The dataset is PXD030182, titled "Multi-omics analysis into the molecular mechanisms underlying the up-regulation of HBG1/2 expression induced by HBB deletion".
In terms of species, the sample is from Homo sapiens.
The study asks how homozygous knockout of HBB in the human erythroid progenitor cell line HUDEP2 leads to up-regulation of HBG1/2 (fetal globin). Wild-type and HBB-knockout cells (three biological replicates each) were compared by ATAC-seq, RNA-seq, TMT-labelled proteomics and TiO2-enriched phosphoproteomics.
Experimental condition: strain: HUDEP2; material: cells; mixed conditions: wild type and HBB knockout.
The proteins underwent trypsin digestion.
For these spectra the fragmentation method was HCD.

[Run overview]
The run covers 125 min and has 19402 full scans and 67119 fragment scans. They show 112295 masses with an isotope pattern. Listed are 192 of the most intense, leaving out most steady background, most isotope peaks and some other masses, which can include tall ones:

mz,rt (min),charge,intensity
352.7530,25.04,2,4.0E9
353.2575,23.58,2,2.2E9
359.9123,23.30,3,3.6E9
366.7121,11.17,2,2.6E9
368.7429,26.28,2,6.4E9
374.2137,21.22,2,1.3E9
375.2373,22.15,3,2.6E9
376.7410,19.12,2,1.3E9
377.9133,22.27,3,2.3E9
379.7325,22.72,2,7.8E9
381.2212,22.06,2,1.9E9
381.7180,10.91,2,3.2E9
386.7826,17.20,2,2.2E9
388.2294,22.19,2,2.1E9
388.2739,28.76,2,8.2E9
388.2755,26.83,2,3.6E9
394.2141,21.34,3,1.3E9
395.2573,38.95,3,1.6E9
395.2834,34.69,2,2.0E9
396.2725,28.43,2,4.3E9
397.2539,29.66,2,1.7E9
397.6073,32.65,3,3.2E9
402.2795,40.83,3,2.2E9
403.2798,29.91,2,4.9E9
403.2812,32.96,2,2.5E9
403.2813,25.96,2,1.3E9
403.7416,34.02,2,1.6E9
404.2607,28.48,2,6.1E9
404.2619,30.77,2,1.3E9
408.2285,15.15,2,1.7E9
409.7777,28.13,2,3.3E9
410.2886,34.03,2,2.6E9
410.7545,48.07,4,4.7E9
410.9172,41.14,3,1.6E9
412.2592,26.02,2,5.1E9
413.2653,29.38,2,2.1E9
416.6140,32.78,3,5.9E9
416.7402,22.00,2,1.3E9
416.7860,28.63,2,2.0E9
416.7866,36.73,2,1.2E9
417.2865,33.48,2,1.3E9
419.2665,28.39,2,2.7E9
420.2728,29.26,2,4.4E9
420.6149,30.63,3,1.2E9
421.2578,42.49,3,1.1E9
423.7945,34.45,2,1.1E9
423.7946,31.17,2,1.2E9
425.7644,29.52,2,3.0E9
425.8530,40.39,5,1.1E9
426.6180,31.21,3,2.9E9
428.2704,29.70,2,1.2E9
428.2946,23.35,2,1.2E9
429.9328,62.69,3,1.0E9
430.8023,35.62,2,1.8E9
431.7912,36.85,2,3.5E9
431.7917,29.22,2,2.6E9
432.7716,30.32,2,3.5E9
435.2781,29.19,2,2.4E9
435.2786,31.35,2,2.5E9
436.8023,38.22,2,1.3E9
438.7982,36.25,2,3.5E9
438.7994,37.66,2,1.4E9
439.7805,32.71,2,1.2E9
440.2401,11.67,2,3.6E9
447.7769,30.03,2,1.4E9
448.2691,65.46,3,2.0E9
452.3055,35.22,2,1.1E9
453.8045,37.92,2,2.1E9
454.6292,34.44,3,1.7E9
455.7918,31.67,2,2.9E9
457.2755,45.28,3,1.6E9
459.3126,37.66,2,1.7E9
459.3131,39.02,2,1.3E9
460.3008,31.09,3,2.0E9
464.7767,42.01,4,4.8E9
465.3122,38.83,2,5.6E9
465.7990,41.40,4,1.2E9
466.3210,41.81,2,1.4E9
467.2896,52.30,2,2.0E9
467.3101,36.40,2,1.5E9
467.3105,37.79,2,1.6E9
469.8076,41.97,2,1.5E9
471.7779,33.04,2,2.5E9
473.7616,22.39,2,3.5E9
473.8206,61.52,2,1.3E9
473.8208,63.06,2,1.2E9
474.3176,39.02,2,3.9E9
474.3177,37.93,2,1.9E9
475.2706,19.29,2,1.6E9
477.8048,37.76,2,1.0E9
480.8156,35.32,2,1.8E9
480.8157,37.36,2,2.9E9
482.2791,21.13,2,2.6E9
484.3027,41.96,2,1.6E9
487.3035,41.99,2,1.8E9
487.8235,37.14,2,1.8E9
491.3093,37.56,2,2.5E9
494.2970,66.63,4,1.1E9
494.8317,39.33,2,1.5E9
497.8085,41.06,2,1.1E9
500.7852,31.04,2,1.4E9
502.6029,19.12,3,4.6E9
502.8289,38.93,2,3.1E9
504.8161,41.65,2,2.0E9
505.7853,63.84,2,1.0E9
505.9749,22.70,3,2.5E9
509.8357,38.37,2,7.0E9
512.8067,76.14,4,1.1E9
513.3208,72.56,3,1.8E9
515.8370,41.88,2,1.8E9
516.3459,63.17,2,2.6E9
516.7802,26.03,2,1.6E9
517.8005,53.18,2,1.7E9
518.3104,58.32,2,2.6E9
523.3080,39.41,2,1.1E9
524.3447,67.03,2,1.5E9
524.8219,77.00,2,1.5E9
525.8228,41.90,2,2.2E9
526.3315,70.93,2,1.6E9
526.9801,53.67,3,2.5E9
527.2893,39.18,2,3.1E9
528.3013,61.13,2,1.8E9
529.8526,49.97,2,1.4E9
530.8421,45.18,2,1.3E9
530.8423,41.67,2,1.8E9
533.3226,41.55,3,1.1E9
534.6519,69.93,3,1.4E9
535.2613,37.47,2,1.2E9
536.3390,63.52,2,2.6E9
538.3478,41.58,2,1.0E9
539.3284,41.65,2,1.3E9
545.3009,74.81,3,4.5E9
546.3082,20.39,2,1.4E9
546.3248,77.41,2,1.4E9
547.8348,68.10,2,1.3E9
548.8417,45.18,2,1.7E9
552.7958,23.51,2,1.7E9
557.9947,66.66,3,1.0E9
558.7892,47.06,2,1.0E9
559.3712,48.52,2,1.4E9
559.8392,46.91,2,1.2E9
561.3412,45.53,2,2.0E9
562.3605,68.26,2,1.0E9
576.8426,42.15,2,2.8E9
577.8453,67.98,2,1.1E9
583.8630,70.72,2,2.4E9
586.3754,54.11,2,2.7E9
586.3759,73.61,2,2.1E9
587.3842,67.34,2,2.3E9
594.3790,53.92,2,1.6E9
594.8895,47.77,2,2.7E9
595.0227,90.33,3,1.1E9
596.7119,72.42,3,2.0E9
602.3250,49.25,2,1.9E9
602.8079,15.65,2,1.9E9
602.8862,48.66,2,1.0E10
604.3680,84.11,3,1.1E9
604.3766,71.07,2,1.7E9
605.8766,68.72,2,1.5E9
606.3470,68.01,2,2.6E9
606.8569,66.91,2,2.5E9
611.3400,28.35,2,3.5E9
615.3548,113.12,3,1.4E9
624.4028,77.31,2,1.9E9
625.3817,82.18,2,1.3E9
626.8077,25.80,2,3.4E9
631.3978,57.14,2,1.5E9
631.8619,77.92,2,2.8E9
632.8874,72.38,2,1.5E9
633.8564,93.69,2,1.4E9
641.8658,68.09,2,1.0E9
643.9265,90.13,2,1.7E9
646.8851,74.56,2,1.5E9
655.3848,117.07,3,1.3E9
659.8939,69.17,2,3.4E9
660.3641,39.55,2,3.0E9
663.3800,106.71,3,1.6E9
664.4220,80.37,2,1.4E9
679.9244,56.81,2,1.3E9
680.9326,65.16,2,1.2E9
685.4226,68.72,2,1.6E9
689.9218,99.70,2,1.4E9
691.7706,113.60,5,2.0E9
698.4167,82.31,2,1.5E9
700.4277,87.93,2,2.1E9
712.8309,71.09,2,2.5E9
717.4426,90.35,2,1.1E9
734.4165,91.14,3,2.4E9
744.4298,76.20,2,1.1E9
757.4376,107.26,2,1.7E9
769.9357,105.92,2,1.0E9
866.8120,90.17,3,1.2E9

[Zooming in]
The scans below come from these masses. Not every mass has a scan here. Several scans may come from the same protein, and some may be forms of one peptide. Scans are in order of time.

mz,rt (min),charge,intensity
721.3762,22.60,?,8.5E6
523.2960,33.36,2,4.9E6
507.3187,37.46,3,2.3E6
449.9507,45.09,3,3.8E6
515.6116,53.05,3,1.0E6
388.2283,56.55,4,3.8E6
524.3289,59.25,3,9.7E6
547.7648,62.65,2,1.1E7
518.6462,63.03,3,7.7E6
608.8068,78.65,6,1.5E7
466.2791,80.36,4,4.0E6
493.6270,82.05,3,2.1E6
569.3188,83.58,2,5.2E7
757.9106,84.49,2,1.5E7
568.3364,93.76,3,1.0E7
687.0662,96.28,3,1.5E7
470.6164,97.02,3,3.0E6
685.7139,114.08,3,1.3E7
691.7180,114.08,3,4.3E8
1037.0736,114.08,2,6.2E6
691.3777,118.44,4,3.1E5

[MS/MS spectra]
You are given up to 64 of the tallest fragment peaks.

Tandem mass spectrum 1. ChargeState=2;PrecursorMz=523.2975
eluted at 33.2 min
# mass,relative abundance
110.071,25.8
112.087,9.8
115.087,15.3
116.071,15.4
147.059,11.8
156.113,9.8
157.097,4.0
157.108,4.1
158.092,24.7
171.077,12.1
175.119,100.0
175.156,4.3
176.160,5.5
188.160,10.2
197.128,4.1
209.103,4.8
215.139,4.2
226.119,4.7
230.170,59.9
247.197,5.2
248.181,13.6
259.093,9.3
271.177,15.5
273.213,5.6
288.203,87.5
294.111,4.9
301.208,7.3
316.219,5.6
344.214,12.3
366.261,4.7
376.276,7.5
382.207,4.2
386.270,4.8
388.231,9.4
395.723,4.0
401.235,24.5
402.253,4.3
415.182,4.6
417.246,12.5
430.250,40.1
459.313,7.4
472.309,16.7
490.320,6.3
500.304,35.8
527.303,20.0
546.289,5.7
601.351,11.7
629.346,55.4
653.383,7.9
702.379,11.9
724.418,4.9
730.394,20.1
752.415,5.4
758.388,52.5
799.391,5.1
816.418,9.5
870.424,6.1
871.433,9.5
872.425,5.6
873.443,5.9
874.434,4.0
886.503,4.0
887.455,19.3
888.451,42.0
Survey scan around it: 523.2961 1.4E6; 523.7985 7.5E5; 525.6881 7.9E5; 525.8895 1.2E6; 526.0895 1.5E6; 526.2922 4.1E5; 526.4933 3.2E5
Marked peaks: 175.119: y1 +R, 288.203: y2 +I, 417.246: y3 +E, 546.289: y4 +E, 702.379: y6 +GV, 344.214: b1 +(+229.16)-N, 401.235: b2 +G, 500.304: b3 +V, 629.346: b4 +E, 758.388: b5 +E, 157.108: y1-H2O, 158.092: y1-NH3, 271.177: y2-NH3, 316.219: a1, 472.309: a3, 601.351: a4, 730.394: a5, 157.097: int. GV, 259.093: int. EE, 415.182: int. GVEE, 112.087: immonium R-NH3, 230.170: cleaved tag
Top hit: (+229.16)-NGVEEIR (confidence 99%)
From: Rho-associated protein kinase 2 (ROCK2, O75116)

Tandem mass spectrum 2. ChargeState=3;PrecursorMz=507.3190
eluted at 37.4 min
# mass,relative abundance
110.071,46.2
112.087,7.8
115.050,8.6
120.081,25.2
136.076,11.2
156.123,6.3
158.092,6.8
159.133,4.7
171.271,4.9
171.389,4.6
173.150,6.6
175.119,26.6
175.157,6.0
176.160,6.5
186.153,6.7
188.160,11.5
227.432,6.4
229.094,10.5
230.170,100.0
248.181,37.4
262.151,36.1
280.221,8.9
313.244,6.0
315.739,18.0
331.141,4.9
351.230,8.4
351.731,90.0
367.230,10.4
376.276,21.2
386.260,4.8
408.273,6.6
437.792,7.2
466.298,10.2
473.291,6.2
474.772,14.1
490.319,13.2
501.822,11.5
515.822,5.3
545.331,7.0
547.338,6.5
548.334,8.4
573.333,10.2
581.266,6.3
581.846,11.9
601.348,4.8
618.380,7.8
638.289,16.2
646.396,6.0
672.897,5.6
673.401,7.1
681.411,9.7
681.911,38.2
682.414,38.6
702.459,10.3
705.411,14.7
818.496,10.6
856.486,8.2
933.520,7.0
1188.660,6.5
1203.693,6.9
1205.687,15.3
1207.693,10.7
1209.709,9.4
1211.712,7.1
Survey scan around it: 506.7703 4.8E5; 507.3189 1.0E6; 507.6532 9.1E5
Marked peaks: 376.276: y1 +K(+229.16), 490.319: y2 +N, 618.380: y3 +Q, 705.411: y4 +S, 818.496: y5 +I, 933.520: y6 +D, 702.459: b2 +(+229.16)-K(+229.16)D, 351.731: b2++, 408.273: b3++ +I, 515.822: b5++ +SQ, 473.291: y2-NH3, 601.348: y3-NH3, 230.170: cleaved tag
Top hit: (+229.16)-K(+229.16)DISQNK(+229.16) (confidence 99%)
From: Heat shock 70 kDa protein 1-like (HSPA1L, P34931) (or a close relative)

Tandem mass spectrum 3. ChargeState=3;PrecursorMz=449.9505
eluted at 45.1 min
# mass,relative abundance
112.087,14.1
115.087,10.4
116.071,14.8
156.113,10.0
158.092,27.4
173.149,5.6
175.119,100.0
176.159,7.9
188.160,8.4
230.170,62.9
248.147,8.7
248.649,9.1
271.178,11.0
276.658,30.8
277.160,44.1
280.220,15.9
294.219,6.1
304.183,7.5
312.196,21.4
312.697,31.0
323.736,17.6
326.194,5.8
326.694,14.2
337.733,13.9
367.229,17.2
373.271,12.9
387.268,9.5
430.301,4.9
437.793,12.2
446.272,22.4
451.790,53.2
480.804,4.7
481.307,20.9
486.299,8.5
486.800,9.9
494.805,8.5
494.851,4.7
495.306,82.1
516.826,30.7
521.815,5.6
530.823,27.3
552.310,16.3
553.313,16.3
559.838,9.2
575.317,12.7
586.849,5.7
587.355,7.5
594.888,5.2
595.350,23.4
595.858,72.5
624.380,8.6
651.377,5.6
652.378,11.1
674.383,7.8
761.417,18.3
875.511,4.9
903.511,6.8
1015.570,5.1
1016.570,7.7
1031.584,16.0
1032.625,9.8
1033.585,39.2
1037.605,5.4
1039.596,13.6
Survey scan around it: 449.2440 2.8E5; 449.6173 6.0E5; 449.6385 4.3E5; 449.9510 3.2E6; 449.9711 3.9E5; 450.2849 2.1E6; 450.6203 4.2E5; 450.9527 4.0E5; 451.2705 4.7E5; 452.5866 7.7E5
Marked peaks: 175.119: y1 +R, 446.272: y4 +SAL, 575.317: y5 +E, 674.383: y6 +V, 761.417: y7 +S, 294.219: b1++ +(+229.16)-K(+229.16), 337.733: b2++ +S, 387.268: b3++ +V, 451.790: b4++ +E, 495.306: b5++ +S, 530.823: b6++ +A, 158.092: y1-NH3, 271.178: y2-NH3, 486.299: b5-H2O++, 521.815: b6-H2O++, 112.087: immonium R-NH3, 230.170: cleaved tag, 486.800: b5-H2O++ iso1
Top hit: (+229.16)-K(+229.16)SVESALR (confidence 99%)
From: Rho-associated protein kinase 2 (ROCK2, O75116)

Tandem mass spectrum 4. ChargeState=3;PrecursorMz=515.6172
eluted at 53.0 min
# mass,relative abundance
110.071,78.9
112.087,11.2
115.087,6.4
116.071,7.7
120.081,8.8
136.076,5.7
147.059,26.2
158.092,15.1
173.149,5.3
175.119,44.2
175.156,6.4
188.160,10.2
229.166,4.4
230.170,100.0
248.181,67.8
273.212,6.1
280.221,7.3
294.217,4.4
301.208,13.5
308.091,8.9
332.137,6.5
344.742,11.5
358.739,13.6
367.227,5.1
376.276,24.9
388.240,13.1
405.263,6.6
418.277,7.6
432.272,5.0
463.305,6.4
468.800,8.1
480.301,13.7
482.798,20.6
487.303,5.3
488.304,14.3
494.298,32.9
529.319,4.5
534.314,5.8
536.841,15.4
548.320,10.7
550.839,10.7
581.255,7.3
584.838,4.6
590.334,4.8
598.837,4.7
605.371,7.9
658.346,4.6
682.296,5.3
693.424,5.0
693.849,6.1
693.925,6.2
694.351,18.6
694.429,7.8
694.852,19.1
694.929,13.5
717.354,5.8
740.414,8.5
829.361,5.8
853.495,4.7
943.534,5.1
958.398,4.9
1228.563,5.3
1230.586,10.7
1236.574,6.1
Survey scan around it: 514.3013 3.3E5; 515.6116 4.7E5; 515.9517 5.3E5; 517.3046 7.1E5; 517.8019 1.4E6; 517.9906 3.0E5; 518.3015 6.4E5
Marked peaks: 175.119: y1 +R, 581.255: y4 +MTC[+71.0371], 682.296: y5 +T, 829.361: y6 +F, 958.398: y7 +E, 294.217: b1++ +[+229.1629]-K[+229.1629], 358.739: b2++ +E, 432.272: b3++ +F, 482.798: b4++ +T, 548.320: b5++ +M, 598.837: b6++ +T, 158.092: y1-NH3, 332.137: y2-NH3, 590.334: b6-NH3++, 112.087: immonium R-NH3, 120.081: immonium F, 230.170: cleaved tag
Top hit: [+229.1629]-K[+229.1629]EFTMTC[+71.0371]R (confidence 90%)
From: RISC-loading complex subunit TARBP2 (TARBP2, Q15633)

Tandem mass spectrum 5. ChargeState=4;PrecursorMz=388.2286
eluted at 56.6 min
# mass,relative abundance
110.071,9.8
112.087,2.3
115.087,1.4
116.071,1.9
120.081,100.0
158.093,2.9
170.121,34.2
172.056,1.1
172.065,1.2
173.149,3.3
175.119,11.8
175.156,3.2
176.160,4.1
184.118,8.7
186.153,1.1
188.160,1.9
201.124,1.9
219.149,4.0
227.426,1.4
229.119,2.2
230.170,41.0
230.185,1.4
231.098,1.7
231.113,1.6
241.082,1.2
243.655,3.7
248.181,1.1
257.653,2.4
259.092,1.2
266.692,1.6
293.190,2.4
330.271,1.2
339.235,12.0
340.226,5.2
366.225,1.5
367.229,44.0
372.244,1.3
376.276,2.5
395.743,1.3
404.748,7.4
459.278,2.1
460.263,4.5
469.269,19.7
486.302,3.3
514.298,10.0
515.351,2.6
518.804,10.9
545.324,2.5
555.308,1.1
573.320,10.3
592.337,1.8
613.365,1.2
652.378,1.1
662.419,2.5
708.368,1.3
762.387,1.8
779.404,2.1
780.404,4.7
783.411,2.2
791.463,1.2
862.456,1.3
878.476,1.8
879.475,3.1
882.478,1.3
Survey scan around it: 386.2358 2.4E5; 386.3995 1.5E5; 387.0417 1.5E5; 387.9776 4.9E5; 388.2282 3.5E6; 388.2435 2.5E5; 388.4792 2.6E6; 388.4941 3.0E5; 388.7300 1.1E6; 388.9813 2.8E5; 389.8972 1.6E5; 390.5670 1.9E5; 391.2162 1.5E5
Marked peaks: 175.119: y1 +R, 266.692: y2++ +K(+229.16), 340.226: y3++ +F, 404.748: y4++ +E, 469.269: y5++ +E, 518.804: y6++ +V, 592.337: y7++ +F, 367.229: b1 +(+229.16)-H, 184.118: b1++, 514.298: b2 +F, 257.653: b2++, 613.365: b3 +V, 158.093: y1-NH3, 515.351: y2-NH3, 662.419: y3-NH3, 791.463: y4-NH3, 395.743: y4-H2O++, 460.263: y5-H2O++, 339.235: a1, 486.302: a2, 201.124: int. VE-CO, 229.119: int. VE, 231.098: int. EE-CO, 241.082: int. EE-H2O, 259.092: int. EE, 110.071: immonium H, 112.087: immonium R-NH3, 120.081: immonium F, 230.170: cleaved tag
Top hit: (+229.16)-HFVEEFK(+229.16)R (confidence 99%)
From: Heat shock 70 kDa protein 1-like (HSPA1L, P34931) (or a close relative)

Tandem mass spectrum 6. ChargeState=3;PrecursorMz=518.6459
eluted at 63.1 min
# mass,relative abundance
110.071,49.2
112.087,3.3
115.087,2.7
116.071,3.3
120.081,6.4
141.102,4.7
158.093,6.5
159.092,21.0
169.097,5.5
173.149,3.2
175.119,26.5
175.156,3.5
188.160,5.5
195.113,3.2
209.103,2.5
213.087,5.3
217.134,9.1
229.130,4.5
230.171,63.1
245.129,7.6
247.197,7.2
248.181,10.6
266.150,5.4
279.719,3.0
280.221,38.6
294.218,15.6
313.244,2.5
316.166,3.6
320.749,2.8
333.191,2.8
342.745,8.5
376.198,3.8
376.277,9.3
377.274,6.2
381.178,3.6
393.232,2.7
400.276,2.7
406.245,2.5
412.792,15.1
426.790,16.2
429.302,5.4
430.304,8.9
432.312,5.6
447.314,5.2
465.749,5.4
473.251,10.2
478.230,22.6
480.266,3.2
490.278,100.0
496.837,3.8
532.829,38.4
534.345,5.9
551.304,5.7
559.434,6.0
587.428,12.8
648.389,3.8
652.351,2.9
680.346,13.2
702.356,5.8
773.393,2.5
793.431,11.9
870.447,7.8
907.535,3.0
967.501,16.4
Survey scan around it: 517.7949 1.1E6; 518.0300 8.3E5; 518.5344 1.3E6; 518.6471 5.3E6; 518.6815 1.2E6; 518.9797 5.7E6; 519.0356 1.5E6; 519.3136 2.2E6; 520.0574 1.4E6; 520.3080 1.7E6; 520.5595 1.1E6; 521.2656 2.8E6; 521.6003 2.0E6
Marked peaks: 175.119: y1 +R, 490.278: y4 +PFA, 702.356: y6 +PD, 773.393: y7 +A, 870.447: y8 +P, 967.501: y9 +P, 587.428: b1 +(+229.16)-K(+229.16), 294.218: b1++, 342.745: b2++ +P, 426.790: b4++ +PA, 532.829: b6++ +PD, 158.093: y1-NH3, 229.130: y2-NH3, 376.198: y3-NH3, 473.251: y4-NH3, 559.434: a1, 141.102: int. PA-CO, 169.097: int. PA, 195.113: int. PP, 213.087: int. PD, 217.134: int. PF-CO, 245.129: int. PF, 266.150: int. PPA, 316.166: int. PFA, 381.178: int. PAPD, 478.230: int. PPAPD, 112.087: immonium R-NH3, 120.081: immonium F, 230.171: cleaved tag
Top hit: (+229.16)-K(+229.16)PPAPDPFAR (confidence 99%)
From: Rho-associated protein kinase 2 (ROCK2, O75116)
Apparently also in the isolation window: (+229.16)-YSAELHVAHWNSAK(+229.16), charge 4, m/z 518.53; its peaks: 376.277: y1, 447.314: y2, 480.266: b2, 534.345: y3, 551.304: b3, 648.389: y4, 680.346: b4, 793.431: b5

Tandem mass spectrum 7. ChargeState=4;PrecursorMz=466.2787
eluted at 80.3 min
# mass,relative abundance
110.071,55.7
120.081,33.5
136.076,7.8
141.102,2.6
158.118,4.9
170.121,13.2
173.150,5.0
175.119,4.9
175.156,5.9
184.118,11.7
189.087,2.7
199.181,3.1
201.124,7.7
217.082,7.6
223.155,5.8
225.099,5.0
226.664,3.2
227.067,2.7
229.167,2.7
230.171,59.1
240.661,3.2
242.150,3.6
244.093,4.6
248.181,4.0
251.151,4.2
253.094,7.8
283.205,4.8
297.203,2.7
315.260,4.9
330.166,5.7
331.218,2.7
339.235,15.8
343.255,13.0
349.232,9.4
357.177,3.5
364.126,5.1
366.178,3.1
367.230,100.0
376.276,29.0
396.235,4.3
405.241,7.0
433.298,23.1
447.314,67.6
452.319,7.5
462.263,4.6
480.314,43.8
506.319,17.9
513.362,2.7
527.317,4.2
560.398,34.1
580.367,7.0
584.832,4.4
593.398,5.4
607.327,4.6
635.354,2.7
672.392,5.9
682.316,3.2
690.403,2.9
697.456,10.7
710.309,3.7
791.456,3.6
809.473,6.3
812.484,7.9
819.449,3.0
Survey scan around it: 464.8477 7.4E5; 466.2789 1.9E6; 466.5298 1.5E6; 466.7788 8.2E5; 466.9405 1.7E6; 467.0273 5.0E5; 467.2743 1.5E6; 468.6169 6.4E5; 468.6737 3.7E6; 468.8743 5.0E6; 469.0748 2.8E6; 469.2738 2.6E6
Marked peaks: 376.276: y1 +K(+229.16), 447.314: y2 +A, 560.398: y3 +L, 697.456: y4 +H, 349.232: y4++, 812.484: y5 +D, 527.317: y7++ +LQ, 584.832: y8++ +D, 635.354: y9++ +T, 367.230: b1 +(+229.16)-H, 184.118: b1++, 480.314: b2 +L, 240.661: b2++, 593.398: b3 +L, 297.203: b3++, 809.473: b5 +TD, 405.241: b5++, 462.263: y6-NH3++, 791.456: b5-H2O, 396.235: b5-H2O++, 339.235: a1, 452.319: a2, 189.087: int. TD-CO, 217.082: int. TD, 223.155: int. HL-CO, 225.099: int. DH-CO, 242.150: int. LQ, 244.093: int. QD, 251.151: int. HL, 253.094: int. DH, 330.166: int. LTD, 357.177: int. DLQ, 366.178: int. DHL, 110.071: immonium H, 230.171: cleaved tag
Top hit: (+229.16)-HLLTDLQDHLAK(+229.16) (confidence 99%)
From: Ras and Rab interactor-like protein (RINL, Q6ZS11)

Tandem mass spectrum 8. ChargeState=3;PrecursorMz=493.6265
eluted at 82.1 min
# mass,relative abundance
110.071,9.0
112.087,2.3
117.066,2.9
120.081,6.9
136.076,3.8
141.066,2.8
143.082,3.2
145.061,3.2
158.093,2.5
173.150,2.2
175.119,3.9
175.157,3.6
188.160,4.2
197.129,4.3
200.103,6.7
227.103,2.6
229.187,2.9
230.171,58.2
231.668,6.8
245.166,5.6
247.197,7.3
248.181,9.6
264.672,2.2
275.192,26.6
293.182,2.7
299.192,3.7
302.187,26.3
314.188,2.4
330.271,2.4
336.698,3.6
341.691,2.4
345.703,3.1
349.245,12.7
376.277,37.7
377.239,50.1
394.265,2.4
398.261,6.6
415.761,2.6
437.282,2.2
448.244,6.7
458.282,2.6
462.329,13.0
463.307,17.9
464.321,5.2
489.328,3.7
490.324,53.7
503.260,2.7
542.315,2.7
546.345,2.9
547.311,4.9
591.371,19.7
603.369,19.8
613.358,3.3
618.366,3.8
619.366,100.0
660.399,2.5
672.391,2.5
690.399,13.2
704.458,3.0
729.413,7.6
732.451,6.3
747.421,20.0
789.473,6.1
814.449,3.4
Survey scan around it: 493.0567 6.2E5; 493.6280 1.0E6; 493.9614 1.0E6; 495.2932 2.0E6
Marked peaks: 376.277: y1 +K(+229.16), 463.307: y2 +S, 546.345: y3 +T(-18.01), 603.369: y4 +G, 302.187: y4++, 690.399: y5 +S, 345.703: y5++, 747.421: y6 +G, 377.239: b1 +(+229.16)-F, 490.324: b2 +I, 619.366: b3 +E, 732.451: b4 +I, 789.473: b5 +G, 264.672: y3-H2O++, 293.182: y4-H2O++, 672.391: y5-H2O, 336.698: y5-H2O++, 729.413: y6-H2O, 349.245: a1, 462.329: a2, 591.371: a3, 704.458: a4, 117.066: int. GS-CO, 141.066: int. GT(-18.01), 145.061: int. GS, 120.081: immonium F, 230.171: cleaved tag
Top hit: (+229.16)-FIEIGSGT(-18.01)SK(+229.16) (confidence 85%)
From: RISC-loading complex subunit TARBP2 (TARBP2, Q15633)

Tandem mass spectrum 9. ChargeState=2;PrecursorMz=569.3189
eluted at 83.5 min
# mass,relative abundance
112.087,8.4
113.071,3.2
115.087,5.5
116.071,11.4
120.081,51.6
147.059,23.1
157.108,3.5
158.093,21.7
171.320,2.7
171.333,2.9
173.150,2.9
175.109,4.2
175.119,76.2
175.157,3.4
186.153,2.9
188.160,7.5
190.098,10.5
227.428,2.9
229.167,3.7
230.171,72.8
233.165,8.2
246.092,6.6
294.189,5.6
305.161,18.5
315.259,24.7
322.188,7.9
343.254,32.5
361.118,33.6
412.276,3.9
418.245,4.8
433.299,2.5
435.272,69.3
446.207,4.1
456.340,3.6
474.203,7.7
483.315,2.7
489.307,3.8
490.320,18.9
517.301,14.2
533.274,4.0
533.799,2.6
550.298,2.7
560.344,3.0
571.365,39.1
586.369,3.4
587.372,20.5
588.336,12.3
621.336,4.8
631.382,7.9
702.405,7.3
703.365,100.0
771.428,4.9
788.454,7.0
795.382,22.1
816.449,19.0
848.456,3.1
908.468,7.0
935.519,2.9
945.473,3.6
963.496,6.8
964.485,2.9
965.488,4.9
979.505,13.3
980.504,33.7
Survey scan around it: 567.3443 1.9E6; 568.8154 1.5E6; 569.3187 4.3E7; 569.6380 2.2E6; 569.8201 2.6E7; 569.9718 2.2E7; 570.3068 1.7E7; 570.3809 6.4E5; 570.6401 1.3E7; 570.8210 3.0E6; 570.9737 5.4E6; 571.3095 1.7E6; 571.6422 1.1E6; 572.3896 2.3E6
Marked peaks: 175.119: y1 +R, 322.188: y2 +F, 435.272: y3 +L, 550.298: y4 +D, 621.336: y5 +A, 795.382: y6 +C[+71.0371], 343.254: b1 +[+229.1629]-I, 517.301: b2 +C[+71.0371], 588.336: b3 +A, 703.365: b4 +D, 816.449: b5 +L, 157.108: y1-H2O, 158.093: y1-NH3, 305.161: y2-NH3, 418.245: y3-NH3, 533.274: y4-NH3, 315.259: a1, 489.307: a2, 560.344: a3, 788.454: a5, 246.092: int. C[+71.0371]A, 361.118: int. C[+71.0371]AD, 474.203: int. C[+71.0371]ADL, 112.087: immonium R-NH3, 120.081: immonium F, 230.171: cleaved tag
Top hit: [+229.1629]-IC[+71.0371]ADLFR (confidence 45%); else [+229.1629]-LC[+71.0371]ADLFR (confidence 45%)
From: Heat shock 70 kDa protein 1-like (HSPA1L, P34931) (or a close relative)

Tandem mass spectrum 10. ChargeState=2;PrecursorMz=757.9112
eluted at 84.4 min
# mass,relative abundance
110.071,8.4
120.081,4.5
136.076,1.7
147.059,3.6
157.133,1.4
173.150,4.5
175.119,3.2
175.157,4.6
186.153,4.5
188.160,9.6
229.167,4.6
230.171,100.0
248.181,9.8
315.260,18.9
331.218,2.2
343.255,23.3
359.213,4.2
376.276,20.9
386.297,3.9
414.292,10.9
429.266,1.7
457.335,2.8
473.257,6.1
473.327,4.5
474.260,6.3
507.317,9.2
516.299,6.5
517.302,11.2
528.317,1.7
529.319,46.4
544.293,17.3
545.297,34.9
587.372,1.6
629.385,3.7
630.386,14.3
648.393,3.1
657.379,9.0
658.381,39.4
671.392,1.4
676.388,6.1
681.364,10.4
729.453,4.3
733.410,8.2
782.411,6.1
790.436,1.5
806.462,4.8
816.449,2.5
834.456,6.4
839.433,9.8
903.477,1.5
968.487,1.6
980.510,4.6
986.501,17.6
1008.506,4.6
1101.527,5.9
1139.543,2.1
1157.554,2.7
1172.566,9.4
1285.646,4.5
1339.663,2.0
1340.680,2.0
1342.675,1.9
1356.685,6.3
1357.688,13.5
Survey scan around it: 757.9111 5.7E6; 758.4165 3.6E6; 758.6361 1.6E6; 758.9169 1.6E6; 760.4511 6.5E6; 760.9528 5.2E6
Marked peaks: 376.276: y1 +K[+229.1629], 507.317: y2 +M, 681.364: y3 +C[+71.0371], 782.411: y4 +T, 839.433: y5 +G, 986.501: y6 +F, 1101.527: y7 +D, 1172.566: y8 +A, 343.255: b1 +[+229.1629]-L, 414.292: b2 +A, 529.319: b3 +D, 676.388: b4 +F, 733.410: b5 +G, 834.456: b6 +T, 1008.506: b7 +C[+71.0371], 1139.543: b8 +M, 968.487: y6-H2O, 658.381: b4-H2O, 816.449: b6-H2O, 315.260: a1, 386.297: a2, 648.393: a4, 806.462: a6, 980.510: a7, 120.081: immonium F, 230.171: cleaved tag
Top hit: [+229.1629]-LADFGTC[+71.0371]MK[+229.1629] (confidence 90%)
From: Rho-associated protein kinase 2 (ROCK2, O75116) (or a close relative)

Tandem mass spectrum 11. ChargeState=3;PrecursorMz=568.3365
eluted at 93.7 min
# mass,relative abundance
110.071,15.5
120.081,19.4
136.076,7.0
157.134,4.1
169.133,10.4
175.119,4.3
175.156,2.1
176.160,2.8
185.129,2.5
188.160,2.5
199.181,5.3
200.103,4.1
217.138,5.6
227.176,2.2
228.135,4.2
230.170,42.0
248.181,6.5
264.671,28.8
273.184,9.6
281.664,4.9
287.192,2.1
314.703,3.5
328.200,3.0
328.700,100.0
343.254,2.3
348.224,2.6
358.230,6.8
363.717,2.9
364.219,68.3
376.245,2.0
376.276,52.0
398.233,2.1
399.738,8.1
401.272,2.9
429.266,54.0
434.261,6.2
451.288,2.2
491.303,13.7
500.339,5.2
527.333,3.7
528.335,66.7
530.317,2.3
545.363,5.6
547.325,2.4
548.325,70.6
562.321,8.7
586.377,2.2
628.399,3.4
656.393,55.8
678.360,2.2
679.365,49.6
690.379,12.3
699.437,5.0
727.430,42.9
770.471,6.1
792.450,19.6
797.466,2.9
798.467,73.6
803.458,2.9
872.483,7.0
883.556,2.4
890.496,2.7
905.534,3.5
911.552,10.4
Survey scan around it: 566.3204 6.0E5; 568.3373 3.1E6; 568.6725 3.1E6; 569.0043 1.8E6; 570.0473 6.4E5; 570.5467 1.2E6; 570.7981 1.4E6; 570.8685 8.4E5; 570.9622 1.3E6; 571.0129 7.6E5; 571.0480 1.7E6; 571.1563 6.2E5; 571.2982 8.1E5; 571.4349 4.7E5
Marked peaks: 376.276: y1 +K(+229.16), 491.303: y2 +D, 548.325: y3 +G, 679.365: y4 +M, 792.450: y5 +L, 905.534: y6 +I, 287.192: b1 +(+229.16)-G, 358.230: b2 +A, 429.266: b3 +A, 528.335: b4 +V, 656.393: b5 +Q, 727.430: b6 +A, 798.467: b7 +A, 911.552: b8 +I, 530.317: y3-H2O, 401.272: a3, 500.339: a4, 628.399: a5, 699.437: a6, 770.471: a7, 883.556: a8, 157.134: int. AI-CO, 185.129: int. AI, 199.181: int. IL-CO, 200.103: int. QA, 227.176: int. IL, 228.135: int. VQ, 230.170: cleaved tag
Top hit: (+229.16)-GAAVQAAILMGDK(+229.16) (confidence 99%)
From: Heat shock 70 kDa protein 1-like (HSPA1L, P34931) (or a close relative)

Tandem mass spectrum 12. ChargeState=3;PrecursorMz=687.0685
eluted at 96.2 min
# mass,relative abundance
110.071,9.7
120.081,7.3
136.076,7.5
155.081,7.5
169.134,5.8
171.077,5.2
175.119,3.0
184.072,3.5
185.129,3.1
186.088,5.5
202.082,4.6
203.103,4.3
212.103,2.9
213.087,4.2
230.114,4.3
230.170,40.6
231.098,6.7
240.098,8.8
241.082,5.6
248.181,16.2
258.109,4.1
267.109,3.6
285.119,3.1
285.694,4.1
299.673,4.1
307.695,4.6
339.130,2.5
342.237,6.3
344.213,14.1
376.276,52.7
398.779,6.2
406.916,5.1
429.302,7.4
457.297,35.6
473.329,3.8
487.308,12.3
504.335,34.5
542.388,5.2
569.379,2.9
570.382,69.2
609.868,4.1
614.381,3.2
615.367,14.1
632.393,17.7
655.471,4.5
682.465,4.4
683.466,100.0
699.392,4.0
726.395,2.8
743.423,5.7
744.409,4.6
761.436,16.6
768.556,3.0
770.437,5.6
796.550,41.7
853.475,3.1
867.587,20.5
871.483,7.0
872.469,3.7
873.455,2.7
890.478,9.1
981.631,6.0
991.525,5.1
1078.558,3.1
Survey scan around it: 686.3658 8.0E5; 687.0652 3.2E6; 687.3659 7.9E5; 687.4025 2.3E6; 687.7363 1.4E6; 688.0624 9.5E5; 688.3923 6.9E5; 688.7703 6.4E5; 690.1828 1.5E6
Marked peaks: 376.276: y1 +K(+229.16), 504.335: y2 +Q, 632.393: y3 +Q, 761.436: y4 +E, 890.478: y5 +E, 991.525: y6 +T, 1078.558: y7 +S, 344.213: b1 +(+229.16)-N, 457.297: b2 +L, 570.382: b3 +L, 683.466: b4 +L, 796.550: b5 +L, 867.587: b6 +A, 981.631: b7 +N, 487.308: y2-NH3, 614.381: y3-H2O, 615.367: y3-NH3, 743.423: y4-H2O, 744.409: y4-NH3, 872.469: y5-H2O, 873.455: y5-NH3, 429.302: a2, 542.388: a3, 655.471: a4, 768.556: a5, 184.072: int. NS-H2O, 185.129: int. LA, 186.088: int. AN, 202.082: int. NS, 203.103: int. TE-CO, 213.087: int. TE-H2O, 230.114: int. EQ-CO, 231.098: int. TE, 240.098: int. EQ-H2O, 258.109: int. EQ, 230.170: cleaved tag
Top hit: (+229.16)-NLLLLANSTEEQQK(+229.16) (confidence 99%)
From: Rho-associated protein kinase 2 (ROCK2, O75116)

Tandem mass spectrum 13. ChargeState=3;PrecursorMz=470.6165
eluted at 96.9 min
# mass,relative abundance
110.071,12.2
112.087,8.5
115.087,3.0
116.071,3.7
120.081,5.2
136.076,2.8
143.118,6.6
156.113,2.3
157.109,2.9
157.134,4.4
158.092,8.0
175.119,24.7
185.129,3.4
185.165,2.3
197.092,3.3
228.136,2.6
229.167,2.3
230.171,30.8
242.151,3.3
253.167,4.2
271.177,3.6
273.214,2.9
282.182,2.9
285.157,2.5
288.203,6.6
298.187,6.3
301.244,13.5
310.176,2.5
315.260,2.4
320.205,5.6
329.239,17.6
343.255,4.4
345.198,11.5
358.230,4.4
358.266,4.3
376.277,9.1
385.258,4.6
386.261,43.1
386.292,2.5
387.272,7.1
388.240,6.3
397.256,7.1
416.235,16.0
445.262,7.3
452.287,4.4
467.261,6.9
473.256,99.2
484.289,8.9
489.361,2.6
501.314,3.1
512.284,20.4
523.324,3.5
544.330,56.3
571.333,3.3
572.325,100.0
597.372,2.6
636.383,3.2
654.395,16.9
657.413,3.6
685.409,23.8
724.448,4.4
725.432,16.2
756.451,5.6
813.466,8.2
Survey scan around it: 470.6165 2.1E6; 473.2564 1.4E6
Marked peaks: 175.119: y1 +R, 288.203: y2 +L, 387.272: y3 +V, 484.289: y4 +N(-17.03), 597.372: y5 +L, 654.395: y6 +G, 725.432: y7 +A, 345.198: b1 +(+229.16)-D, 416.235: b2 +A, 473.256: b3 +G, 572.325: b4 +V, 685.409: b5 +I, 756.451: b6 +A, 813.466: b7 +G, 157.109: y1-H2O, 158.092: y1-NH3, 271.177: y2-NH3, 467.261: y4-NH3, 388.240: a2, 445.262: a3, 544.330: a4, 657.413: a5, 157.134: int. IA-CO, 185.129: int. IA, 197.092: int. N(-17.03)V, 228.136: int. AGV, 242.151: int. IAG, 310.176: int. LN(-17.03)V, 112.087: immonium R-NH3, 230.171: cleaved tag
Top hit: (+229.16)-DAGVIAGLN(-17.03)VLR (confidence 75%)
From: Heat shock 70 kDa protein 1-like (HSPA1L, P34931) (or a close relative), if the peptide is right

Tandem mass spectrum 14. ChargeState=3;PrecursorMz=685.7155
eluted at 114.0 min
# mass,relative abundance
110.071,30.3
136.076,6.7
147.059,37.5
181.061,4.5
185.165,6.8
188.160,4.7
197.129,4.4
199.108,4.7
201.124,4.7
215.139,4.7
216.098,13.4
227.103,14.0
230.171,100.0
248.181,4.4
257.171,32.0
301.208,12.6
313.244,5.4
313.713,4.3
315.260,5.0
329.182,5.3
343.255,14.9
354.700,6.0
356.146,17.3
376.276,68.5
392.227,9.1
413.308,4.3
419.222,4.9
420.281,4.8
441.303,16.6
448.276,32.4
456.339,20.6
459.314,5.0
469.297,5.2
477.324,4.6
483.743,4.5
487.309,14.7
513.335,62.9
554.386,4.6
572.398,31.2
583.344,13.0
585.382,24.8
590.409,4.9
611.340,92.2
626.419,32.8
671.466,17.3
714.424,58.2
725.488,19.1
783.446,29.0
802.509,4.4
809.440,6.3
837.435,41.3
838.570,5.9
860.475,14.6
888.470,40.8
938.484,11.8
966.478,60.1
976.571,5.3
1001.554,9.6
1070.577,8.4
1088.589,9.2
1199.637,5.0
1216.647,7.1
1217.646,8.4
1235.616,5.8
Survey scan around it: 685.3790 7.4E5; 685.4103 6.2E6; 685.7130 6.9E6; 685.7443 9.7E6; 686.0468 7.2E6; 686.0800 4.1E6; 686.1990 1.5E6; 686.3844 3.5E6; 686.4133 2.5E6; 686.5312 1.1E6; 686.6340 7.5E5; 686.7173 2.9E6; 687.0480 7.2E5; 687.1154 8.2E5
Marked peaks: no assignments
Top hit: no peptide assigned

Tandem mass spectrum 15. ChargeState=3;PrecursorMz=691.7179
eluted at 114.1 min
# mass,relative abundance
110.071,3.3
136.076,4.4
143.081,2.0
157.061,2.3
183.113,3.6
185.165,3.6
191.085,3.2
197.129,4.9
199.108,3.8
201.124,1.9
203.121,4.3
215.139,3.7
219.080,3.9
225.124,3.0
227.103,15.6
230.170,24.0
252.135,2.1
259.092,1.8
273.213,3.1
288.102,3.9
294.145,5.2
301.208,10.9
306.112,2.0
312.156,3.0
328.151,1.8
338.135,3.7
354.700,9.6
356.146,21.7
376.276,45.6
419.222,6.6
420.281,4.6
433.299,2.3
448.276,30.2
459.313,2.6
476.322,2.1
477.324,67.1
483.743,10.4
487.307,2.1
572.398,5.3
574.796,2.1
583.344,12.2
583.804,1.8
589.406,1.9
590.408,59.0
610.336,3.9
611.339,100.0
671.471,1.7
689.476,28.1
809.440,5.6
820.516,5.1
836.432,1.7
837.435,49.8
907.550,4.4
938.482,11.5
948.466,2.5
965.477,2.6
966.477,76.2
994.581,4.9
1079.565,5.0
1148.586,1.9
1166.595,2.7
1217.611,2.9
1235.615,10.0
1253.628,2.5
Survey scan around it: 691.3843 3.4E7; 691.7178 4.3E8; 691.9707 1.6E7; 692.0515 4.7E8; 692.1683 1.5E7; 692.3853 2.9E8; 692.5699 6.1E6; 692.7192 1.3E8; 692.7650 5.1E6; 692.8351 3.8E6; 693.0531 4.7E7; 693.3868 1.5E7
Marked peaks: 376.276: y1 +K(+229.16), 477.324: y2 +T, 590.408: y3 +L, 689.476: y4 +V, 820.516: y5 +M, 907.550: y6 +S, 994.581: y7 +S, 301.208: b1 +(+229.16)-A, 448.276: b2 +F, 611.339: b3 +Y, 837.435: b5 +PE, 966.477: b6 +E, 1079.565: b7 +I, 1166.595: b8 +S, 1253.628: b9 +S, 459.313: y2-H2O, 572.398: y3-H2O, 671.471: y4-H2O, 948.466: b6-H2O, 1148.586: b8-H2O, 1235.615: b9-H2O, 273.213: a1, 420.281: a2, 583.344: a3, 809.440: a5, 938.482: a6, 183.113: int. IS-H2O, 191.085: int. SM-CO, 197.129: int. LT-H2O, 199.108: int. PE-CO, 201.124: int. IS, 215.139: int. LT, 219.080: int. SM, 227.103: int. PE, 259.092: int. EE, 288.102: int. SSM-H2O, 306.112: int. SSM, 338.135: int. PEE-H2O, 356.146: int. PEE, 136.076: immonium Y, 230.170: cleaved tag
Top hit: (+229.16)-AFYPEEISSMVLTK(+229.16) (confidence 99%)
From: Heat shock 70 kDa protein 1-like (HSPA1L, P34931) (or a close relative)

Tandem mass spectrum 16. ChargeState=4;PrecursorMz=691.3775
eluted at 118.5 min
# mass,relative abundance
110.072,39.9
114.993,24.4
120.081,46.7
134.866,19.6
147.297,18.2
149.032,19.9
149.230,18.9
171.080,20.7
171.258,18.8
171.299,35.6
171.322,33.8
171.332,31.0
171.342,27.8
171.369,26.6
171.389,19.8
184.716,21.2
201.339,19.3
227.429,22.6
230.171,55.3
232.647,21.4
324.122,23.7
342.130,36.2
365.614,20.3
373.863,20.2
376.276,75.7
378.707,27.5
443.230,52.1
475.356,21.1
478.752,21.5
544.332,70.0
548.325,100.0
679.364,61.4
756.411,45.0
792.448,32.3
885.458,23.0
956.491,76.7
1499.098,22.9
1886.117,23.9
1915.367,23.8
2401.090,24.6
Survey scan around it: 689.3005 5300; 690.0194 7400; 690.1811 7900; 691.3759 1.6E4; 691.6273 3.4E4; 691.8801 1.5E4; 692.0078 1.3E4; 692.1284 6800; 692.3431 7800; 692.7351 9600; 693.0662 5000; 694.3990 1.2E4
Relative to scan 11, the neutral mass is about 1059.49 Da heavier. The peaks in common include scan 11's y1, y3, y4 and y5.
Marked peaks: 376.276: y1 +K(+229.16), 548.325: y3 +GD, 679.364: y4 +M, 792.448: y5 +L, 544.332: b3 +(+229.16)-SIN, 756.411: b5 +PD, 885.458: b6 +E, 956.491: b7 +A, 324.122: int. PDE-H2O, 342.130: int. PDE, 230.171: cleaved tag
Top hit: (+229.16)-SINPDEAVAYGAAVQAAILMGDK(+229.16) (confidence 90%)
From: Heat shock 70 kDa protein 1-like (HSPA1L, P34931) (or a close relative)

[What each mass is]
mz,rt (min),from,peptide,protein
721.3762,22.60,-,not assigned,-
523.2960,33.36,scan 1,(+229.16)-NGVEEIR,ROCK2
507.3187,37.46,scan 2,(+229.16)-K(+229.16)DISQNK(+229.16),HSPA1L (or a close relative)
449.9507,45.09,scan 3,(+229.16)-K(+229.16)SVESALR,ROCK2
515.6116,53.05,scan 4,[+229.1629]-K[+229.1629]EFTMTC[+71.0371]R,TARBP2
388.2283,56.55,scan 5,(+229.16)-HFVEEFK(+229.16)R,HSPA1L (or a close relative)
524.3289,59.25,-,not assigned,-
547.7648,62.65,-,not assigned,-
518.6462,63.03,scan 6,(+229.16)-K(+229.16)PPAPDPFAR,ROCK2
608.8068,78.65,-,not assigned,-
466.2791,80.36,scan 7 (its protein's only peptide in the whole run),(+229.16)-HLLTDLQDHLAK(+229.16),RINL (rests on one peptide)
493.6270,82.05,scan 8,(+229.16)-FIEIGSGT(-18.01)SK(+229.16),TARBP2
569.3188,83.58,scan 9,[+229.1629]-IC[+71.0371]ADLFR (I or L uncertain),HSPA1L (or a close relative)
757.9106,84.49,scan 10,[+229.1629]-LADFGTC[+71.0371]MK[+229.1629],ROCK2 (or a close relative)
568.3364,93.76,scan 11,(+229.16)-GAAVQAAILMGDK(+229.16),HSPA1L (or a close relative)
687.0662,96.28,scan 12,(+229.16)-NLLLLANSTEEQQK(+229.16),ROCK2
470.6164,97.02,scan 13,(+229.16)-DAGVIAGLN(-17.03)VLR (uncertain),"HSPA1L (or a close relative), if the peptide is right"
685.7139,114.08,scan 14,not assigned,-
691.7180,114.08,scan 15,(+229.16)-AFYPEEISSMVLTK(+229.16),HSPA1L (or a close relative)
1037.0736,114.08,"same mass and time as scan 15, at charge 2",(+229.16)-AFYPEEISSMVLTK(+229.16),HSPA1L (or a close relative)
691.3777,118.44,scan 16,(+229.16)-SINPDEAVAYGAAVQAAILMGDK(+229.16),HSPA1L (or a close relative)

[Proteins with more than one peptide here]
- Scans 1, 3, 6, 10 and 12: 5 peptides of Rho-associated protein kinase 2 (ROCK2, O75116). These scans cover residues 230-238, 343-349, 492-499, 1326-1339 and 1351-1360 of its 1388 residues. 1 of the peptides could also come from a close relative.
- Scans 2, 5, 9, 11, 15 and 16: 6 peptides of Heat shock 70 kDa protein 1-like (HSPA1L, P34931). These scans cover residues 115-128, 242-249, 253-259, 307-313 and 364-386 of its 641 residues. Each could also come from a close relative. Scan 13 may belong here too.
- Scans 4 and 8: 2 peptides of RISC-loading complex subunit TARBP2 (TARBP2, Q15633). These scans cover residues 190-197 and 201-210 of its 366 residues.